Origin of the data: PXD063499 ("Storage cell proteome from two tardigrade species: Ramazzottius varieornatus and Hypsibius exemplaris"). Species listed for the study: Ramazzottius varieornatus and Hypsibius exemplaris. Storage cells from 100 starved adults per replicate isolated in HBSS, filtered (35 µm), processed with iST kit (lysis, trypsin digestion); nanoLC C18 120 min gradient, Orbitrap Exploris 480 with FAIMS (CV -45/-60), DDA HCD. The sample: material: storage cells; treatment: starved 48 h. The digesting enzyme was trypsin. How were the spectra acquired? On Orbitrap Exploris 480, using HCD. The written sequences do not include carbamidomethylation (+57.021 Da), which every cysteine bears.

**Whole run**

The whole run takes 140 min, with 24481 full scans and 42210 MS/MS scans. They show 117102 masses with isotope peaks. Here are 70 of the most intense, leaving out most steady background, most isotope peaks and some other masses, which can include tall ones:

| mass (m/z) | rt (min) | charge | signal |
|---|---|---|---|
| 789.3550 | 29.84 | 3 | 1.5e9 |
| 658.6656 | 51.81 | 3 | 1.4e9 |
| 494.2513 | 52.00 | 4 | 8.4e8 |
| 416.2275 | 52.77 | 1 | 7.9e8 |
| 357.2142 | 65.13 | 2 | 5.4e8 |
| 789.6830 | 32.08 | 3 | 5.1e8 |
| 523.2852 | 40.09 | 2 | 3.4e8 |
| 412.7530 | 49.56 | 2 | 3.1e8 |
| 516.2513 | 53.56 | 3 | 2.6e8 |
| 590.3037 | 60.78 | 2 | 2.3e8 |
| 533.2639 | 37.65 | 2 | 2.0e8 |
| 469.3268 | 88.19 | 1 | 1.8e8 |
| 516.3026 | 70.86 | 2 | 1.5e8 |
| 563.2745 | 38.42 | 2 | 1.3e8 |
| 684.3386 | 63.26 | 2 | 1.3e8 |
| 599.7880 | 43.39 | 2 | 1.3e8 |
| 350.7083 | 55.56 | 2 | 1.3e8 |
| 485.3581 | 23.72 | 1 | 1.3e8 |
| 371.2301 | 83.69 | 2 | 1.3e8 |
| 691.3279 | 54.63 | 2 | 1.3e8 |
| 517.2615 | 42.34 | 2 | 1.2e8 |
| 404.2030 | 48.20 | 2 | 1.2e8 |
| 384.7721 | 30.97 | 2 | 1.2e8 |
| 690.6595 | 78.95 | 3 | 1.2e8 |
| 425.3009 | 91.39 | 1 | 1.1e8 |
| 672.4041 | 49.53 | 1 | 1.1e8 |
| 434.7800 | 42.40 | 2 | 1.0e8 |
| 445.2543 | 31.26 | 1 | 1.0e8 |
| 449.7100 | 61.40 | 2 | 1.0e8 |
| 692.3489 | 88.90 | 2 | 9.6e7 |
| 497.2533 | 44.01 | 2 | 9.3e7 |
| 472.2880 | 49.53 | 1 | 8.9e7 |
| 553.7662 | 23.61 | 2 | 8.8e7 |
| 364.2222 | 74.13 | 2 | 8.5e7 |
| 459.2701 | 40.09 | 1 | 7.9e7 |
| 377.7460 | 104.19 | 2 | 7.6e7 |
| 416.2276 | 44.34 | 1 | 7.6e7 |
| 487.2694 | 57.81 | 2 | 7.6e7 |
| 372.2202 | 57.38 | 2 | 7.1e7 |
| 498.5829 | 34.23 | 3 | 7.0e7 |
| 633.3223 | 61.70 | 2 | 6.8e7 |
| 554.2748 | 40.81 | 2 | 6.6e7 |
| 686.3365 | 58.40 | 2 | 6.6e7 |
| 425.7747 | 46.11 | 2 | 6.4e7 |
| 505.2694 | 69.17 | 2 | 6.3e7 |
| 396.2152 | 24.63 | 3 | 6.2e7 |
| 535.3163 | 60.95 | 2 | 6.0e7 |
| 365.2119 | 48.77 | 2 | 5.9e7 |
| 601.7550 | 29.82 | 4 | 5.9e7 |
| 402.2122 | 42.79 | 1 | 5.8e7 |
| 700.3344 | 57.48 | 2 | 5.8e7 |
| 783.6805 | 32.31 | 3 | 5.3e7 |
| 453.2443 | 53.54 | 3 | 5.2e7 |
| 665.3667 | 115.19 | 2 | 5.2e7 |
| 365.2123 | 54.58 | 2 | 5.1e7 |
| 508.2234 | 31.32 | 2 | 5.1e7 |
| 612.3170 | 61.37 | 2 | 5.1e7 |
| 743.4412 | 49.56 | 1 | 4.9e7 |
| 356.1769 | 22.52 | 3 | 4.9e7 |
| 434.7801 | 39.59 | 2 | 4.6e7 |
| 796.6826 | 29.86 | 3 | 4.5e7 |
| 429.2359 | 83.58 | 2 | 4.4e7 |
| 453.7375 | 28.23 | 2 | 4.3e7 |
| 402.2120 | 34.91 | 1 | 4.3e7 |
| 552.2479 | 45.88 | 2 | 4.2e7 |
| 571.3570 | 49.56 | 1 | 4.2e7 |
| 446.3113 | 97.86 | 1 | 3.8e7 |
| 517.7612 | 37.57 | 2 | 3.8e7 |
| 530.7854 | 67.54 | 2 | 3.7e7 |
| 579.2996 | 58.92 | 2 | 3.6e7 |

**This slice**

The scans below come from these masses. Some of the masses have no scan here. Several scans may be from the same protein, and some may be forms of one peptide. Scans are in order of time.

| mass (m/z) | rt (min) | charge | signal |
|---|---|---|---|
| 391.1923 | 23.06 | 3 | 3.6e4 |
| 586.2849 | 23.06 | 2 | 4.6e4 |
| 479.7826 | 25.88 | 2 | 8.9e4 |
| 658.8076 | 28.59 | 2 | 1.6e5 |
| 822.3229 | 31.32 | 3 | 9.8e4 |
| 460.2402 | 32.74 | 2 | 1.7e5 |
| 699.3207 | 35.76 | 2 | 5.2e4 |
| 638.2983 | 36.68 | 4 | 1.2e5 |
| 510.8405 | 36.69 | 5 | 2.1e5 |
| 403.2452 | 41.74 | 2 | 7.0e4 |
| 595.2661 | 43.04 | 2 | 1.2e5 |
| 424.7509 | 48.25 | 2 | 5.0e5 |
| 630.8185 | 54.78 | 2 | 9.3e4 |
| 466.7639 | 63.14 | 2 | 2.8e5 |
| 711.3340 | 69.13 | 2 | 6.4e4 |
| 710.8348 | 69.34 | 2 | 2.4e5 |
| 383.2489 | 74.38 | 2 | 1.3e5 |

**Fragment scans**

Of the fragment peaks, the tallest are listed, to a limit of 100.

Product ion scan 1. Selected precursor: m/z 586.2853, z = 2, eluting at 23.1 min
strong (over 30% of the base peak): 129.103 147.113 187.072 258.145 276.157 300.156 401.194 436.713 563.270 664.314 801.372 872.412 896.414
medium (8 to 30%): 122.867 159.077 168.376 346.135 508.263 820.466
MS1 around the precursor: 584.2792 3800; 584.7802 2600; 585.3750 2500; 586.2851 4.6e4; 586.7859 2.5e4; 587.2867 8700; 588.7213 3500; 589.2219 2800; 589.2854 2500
Assignments: [(147.113, "y1 +K"), (276.157, "y2 +E"), (563.270, "y5 +ATD"), (664.314, "y6 +T"), (801.372, "y7 +H"), (401.194, "y7^2+"), (872.412, "y8 +A"), (436.713, "y8^2+"), (187.072, "b2 +DA"), (300.156, "b3 +L"), (896.414, "b9"), (129.103, "y1-H2O"), (258.145, "y2-H2O"), (159.077, "a2")]
Putative peptide: DALAHTATDEK, 0.99
Protein: Thymosin beta (BV898_14808, A0A9X6RK06)

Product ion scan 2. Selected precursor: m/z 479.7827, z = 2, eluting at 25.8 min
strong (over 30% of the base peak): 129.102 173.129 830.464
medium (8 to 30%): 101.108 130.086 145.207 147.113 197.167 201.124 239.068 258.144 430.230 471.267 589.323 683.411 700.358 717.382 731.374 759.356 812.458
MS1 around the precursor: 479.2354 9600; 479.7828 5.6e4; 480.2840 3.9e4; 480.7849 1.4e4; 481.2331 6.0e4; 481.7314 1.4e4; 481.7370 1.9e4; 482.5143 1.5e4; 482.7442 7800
Assignments: [(147.113, "y1 +K"), (589.323, "y5"), (717.382, "y6 +Q"), (830.464, "y7 +L"), (683.411, "b6"), (812.458, "b7 +E"), (129.102, "y1-H2O"), (130.086, "y1-NH3"), (258.144, "y2-H2O"), (700.358, "y6-NH3"), (101.108, "a1"), (471.267, "precursor-NH3^2+")]
Putative peptide: KLQELAEK, 0.98
Protein: SH3 domain-binding protein 5-like (BV898_10287, A0A1W0WK63)

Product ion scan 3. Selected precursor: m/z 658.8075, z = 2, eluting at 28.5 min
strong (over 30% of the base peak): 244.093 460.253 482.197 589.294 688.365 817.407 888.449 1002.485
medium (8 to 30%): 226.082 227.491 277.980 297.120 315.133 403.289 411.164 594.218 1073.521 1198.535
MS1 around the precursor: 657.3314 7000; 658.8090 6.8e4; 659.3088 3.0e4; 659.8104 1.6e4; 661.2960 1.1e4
Assignments: [(460.253, "y4"), (589.294, "y5 +E"), (688.365, "y6 +V"), (817.407, "y7 +E"), (888.449, "y8 +A"), (1002.485, "y9 +N"), (1073.521, "y10 +A"), (244.093, "b2 +EN"), (315.133, "b3 +A"), (226.082, "b2-H2O"), (297.120, "b3-H2O"), (411.164, "b4-H2O"), (482.197, "b5-H2O")]
Putative peptide: ENANAEVEPSTR, 0.99
Protein: Ectonucleoside triphosphate diphosphohydrolase 2 (BV898_00100, A0A1W0XF32)

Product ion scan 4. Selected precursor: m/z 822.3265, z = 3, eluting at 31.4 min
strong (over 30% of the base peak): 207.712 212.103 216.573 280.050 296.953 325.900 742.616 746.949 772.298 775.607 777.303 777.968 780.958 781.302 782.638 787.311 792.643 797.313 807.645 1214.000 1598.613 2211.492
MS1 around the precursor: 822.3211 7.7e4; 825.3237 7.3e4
Assignments: nothing assigned
Putative peptide: no confident match

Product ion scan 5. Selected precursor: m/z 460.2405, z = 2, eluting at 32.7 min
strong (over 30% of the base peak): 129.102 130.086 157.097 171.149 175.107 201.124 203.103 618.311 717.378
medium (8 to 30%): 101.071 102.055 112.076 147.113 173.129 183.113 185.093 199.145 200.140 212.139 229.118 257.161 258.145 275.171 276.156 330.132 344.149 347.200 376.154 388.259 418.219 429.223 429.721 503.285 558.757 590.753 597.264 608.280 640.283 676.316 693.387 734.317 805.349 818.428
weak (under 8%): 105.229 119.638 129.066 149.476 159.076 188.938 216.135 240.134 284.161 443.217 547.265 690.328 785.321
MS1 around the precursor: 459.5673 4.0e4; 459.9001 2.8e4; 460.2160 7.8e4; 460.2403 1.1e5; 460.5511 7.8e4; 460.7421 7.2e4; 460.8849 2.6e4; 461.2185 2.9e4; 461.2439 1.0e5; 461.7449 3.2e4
Assignments: [(147.113, "y1 +K"), (275.171, "y2 +Q"), (388.259, "y3 +L"), (503.285, "y4 +D"), (618.311, "y5 +D"), (717.378, "y6 +V"), (818.428, "y7 +T"), (203.103, "b2 +TT"), (129.102, "y1-H2O"), (130.086, "y1-NH3"), (257.161, "y2-H2O"), (258.145, "y2-NH3"), (185.093, "b2-H2O"), (284.161, "b3-H2O"), (175.107, "a2"), (173.129, "internal-TV-CO"), (183.113, "internal-TV-H2O"), (201.124, "internal-TV"), (229.118, "internal-DL"), (330.132, "internal-VDD"), (344.149, "internal-DDL"), (443.217, "internal-VDDL"), (101.071, "immonium Q")]
Putative peptide: TTVDDLQK, 0.99
Protein: Serine/arginine-rich splicing factor 2 (BV898_16337, A0A9X6RLD4)

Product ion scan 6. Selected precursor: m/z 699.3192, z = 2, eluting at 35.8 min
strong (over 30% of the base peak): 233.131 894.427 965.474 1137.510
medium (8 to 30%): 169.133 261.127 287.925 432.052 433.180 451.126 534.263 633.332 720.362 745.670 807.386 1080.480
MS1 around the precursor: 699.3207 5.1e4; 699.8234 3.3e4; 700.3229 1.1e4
Assignments: [(534.263, "y6"), (633.332, "y7 +V"), (720.362, "y8 +S"), (807.386, "y9 +S"), (894.427, "y10 +S"), (965.474, "y11 +A"), (1080.480, "y12 +D"), (1137.510, "y13 +G"), (261.127, "b2 +M[+15.9949]L"), (433.180, "b4 +GD"), (233.131, "a2")]
Putative peptide: M[+15.9949]LGDASSSVSGGASR, 0.99
Protein: ZP domain-containing protein (BV898_02037, A0A1W0X9B4)

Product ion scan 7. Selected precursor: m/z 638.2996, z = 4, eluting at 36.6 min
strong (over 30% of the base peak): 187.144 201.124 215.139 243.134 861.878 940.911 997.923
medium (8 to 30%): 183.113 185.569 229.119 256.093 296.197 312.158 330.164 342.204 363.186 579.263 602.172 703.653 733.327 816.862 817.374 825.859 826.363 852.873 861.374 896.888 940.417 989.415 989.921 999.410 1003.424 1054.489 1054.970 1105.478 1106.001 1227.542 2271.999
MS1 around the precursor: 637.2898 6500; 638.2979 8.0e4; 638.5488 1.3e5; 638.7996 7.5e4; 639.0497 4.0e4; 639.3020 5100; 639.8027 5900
Assignments: [(363.186, "y3 +SEK"), (579.263, "y5 +SE"), (817.374, "y7 +TH"), (1003.424, "y9 +GE"), (1227.542, "y11 +SH"), (733.327, "y13^2+ +TH"), (825.859, "y15^2+ +GQ"), (861.374, "y16^2+ +A"), (896.888, "y17^2+ +A"), (940.417, "y18^2+ +S"), (997.923, "y19^2+ +D"), (243.134, "b2 +IE"), (342.204, "b3 +V"), (816.862, "y15-H2O^2+"), (852.873, "y16-NH3^2+"), (989.415, "y19-NH3^2+"), (215.139, "a2"), (183.113, "internal-VT-H2O"), (201.124, "internal-VT"), (229.119, "internal-EV"), (312.158, "internal-EVT-H2O"), (330.164, "internal-EVT"), (826.363, "y15^2+ 13C"), (861.878, "y16^2+ 13C"), (940.911, "y18^2+ 13C"), (989.921, "y19-NH3^2+ 13C")]
Putative peptide: IEVTLDSAAGQTHSHGETHSESEK, 0.99
Protein: CAHS4 (RvY_00868-1, A0A1D1UP25, Ramazzottius varieornatus)

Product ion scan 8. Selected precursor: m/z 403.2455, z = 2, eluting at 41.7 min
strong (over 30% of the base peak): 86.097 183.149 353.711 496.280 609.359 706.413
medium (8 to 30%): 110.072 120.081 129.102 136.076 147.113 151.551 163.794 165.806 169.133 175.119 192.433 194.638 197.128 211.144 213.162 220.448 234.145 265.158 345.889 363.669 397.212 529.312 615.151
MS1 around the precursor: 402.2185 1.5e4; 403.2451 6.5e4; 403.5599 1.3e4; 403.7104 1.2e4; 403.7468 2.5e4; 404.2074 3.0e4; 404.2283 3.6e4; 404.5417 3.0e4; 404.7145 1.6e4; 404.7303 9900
Assignments: [(147.113, "y1 +K"), (234.145, "y2 +S"), (397.212, "y3 +Y"), (496.280, "y4 +V"), (609.359, "y5 +I"), (706.413, "y6 +P"), (353.711, "y6^2+"), (197.128, "b2 +VP"), (129.102, "y1-H2O"), (169.133, "a2"), (183.149, "internal-PI-CO"), (211.144, "internal-PI"), (213.162, "internal-IV"), (86.097, "immonium L/I"), (136.076, "immonium Y")]
Putative peptide: VPIVYSK, 0.98
Protein: Small ribosomal subunit protein uS4 (RvY_01164, A0A1D1UFC1, Ramazzottius varieornatus)

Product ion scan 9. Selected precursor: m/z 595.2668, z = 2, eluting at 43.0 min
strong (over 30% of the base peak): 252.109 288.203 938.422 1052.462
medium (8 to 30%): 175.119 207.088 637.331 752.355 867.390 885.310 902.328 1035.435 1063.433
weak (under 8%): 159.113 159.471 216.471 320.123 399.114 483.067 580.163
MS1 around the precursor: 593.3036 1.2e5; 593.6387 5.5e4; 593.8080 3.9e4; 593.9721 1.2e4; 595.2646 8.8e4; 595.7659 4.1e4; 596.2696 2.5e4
Assignments: [(175.119, "y1 +R"), (288.203, "y2 +I"), (637.331, "y5 +FSD"), (752.355, "y6 +D"), (867.390, "y7 +D"), (938.422, "y8 +A"), (1052.462, "y9 +N"), (252.109, "b2 +HN"), (902.328, "b8"), (1035.435, "y9-NH3"), (885.310, "b8-NH3")]
Putative peptide: HNADDFSDIR, 0.99
Protein: Uncharacterized protein (BV898_07369, A0A1W0WTK9)

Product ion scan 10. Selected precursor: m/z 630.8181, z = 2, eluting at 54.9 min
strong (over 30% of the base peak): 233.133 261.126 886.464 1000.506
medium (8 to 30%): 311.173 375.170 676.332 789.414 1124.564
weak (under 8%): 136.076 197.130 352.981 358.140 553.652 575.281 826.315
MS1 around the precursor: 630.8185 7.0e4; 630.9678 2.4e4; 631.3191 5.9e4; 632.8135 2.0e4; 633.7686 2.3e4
Assignments: [(575.281, "y5"), (676.332, "y6 +T"), (789.414, "y7 +I"), (886.464, "y8 +P"), (1000.506, "y9 +N"), (261.126, "b2 +M[+15.9949]L"), (375.170, "b3 +N"), (197.130, "b2-CH4SO"), (311.173, "b3-CH4SO"), (358.140, "b3-NH3"), (233.133, "a2")]
Putative peptide: M[+15.9949]LNPITAEEAR, 0.99
Protein: Gamma-glutamyltranspeptidase 1 (BV898_13423, A0A1W0WAT8)

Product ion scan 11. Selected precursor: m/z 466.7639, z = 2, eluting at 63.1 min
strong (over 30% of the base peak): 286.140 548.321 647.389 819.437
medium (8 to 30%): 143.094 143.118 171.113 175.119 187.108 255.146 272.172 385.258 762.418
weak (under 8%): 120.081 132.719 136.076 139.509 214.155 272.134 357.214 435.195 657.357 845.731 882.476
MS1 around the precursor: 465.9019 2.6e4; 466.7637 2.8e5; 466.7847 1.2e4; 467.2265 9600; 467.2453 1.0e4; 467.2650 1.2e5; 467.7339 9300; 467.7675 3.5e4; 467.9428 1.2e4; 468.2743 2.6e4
Assignments: [(175.119, "y1 +R"), (272.172, "y2 +P"), (385.258, "y3 +I"), (548.321, "y4 +Y"), (647.389, "y5 +V"), (762.418, "y6 +D"), (819.437, "y7 +G"), (171.113, "b2 +IG"), (286.140, "b3 +D"), (255.146, "y2-NH3"), (143.118, "a2"), (136.076, "immonium Y")]
Putative peptide: IGDVYIPR, 0.99
Protein: Serine/arginine-rich splicing factor 2 (BV898_16337, A0A9X6RLD4)

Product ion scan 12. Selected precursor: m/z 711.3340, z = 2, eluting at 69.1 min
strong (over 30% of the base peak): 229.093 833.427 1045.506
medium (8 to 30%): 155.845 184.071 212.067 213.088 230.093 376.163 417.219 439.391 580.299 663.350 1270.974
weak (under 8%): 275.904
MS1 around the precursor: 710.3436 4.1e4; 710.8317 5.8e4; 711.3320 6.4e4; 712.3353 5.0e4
Assignments: [(833.427, "y7"), (417.219, "y7^2+"), (1045.506, "y9 +PD"), (229.093, "b2 +NN"), (376.163, "b3 +F"), (212.067, "b2-NH3"), (213.088, "internal-PD")]
Putative peptide: NNFPDPNGNYLR via the M+1 peak, 0.80
Protein: Uncharacterized protein (BV898_07369, A0A1W0WTK9), if the peptide is right

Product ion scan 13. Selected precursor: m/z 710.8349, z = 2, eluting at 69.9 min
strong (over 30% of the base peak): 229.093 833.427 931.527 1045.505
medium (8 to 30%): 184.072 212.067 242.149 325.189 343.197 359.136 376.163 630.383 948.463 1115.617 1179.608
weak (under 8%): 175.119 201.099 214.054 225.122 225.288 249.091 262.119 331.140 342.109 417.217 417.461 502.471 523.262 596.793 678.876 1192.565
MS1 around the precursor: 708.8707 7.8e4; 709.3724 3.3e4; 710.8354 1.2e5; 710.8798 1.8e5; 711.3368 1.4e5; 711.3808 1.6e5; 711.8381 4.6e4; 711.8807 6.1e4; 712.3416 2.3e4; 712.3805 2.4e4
Assignments: [(175.119, "y1 +R"), (833.427, "y7"), (417.217, "y7^2+"), (948.463, "y8 +D"), (1045.505, "y9 +P"), (523.262, "y9^2+"), (1192.565, "y10 +F"), (596.793, "y10^2+"), (229.093, "b2 +NN"), (376.163, "b3 +F"), (212.067, "b2-NH3"), (359.136, "b3-NH3"), (201.099, "a2"), (262.119, "internal-NF")]
Putative peptide: NNFPDPNGNYLR, 0.90
Protein: Uncharacterized protein (BV898_07369, A0A1W0WTK9)

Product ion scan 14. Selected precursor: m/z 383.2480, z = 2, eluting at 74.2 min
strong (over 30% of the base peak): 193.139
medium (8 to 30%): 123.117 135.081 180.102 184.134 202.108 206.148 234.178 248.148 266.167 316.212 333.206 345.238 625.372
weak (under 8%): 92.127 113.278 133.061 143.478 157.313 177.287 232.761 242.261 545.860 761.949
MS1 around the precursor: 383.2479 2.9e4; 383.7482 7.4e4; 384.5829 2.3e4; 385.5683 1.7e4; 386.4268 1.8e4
Assignments: nothing assigned
Putative peptide: none found

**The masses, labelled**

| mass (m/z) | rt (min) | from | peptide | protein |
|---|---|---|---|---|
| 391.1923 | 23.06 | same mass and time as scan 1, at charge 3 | DALAHTATDEK | Thymosin beta (A0A9X6RK06) |
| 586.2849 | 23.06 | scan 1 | DALAHTATDEK | Thymosin beta (A0A9X6RK06) |
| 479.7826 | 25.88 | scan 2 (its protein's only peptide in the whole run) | KLQELAEK | SH3 domain-binding protein 5-like (A0A1W0WK63) (rests on one peptide) |
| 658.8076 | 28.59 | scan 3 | ENANAEVEPSTR | Ectonucleoside triphosphate diphosphohydrolase 2 (A0A1W0XF32) |
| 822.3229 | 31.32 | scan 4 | not assigned | - |
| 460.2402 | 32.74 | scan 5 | TTVDDLQK | Serine/arginine-rich splicing factor 2 (A0A9X6RLD4) |
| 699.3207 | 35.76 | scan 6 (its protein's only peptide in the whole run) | M[+15.9949]LGDASSSVSGGASR | ZP domain-containing protein (A0A1W0X9B4) (rests on one peptide) |
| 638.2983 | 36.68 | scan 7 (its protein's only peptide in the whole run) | IEVTLDSAAGQTHSHGETHSESEK | CAHS4 (A0A1D1UP25) (rests on one peptide) |
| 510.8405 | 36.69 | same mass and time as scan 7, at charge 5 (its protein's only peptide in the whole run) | IEVTLDSAAGQTHSHGETHSESEK | CAHS4 (A0A1D1UP25) (rests on one peptide) |
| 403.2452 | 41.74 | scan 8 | VPIVYSK | Small ribosomal subunit protein uS4 (A0A1D1UFC1) |
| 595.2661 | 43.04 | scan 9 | HNADDFSDIR | Uncharacterized protein (A0A1W0WTK9) |
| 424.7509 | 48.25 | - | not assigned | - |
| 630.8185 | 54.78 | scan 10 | M[+15.9949]LNPITAEEAR | Gamma-glutamyltranspeptidase 1 (A0A1W0WAT8) |
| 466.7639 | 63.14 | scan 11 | IGDVYIPR | Serine/arginine-rich splicing factor 2 (A0A9X6RLD4) |
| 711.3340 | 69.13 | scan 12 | NNFPDPNGNYLR via the M+1 peak (uncertain) | Uncharacterized protein (A0A1W0WTK9), if the peptide is right |
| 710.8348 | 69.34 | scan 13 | NNFPDPNGNYLR | Uncharacterized protein (A0A1W0WTK9) |
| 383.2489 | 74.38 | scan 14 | not assigned | - |

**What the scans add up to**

- Scans 5 and 11: 2 peptides of Serine/arginine-rich splicing factor 2 (BV898_16337, A0A9X6RLD4). These scans cover residues 34-41 and 49-56 of its 164 residues.
- Scans 9 and 13: 2 peptides of Uncharacterized protein (BV898_07369, A0A1W0WTK9). These scans cover residues 36-45 and 49-60 of its 218 residues. Scan 12 may belong here too.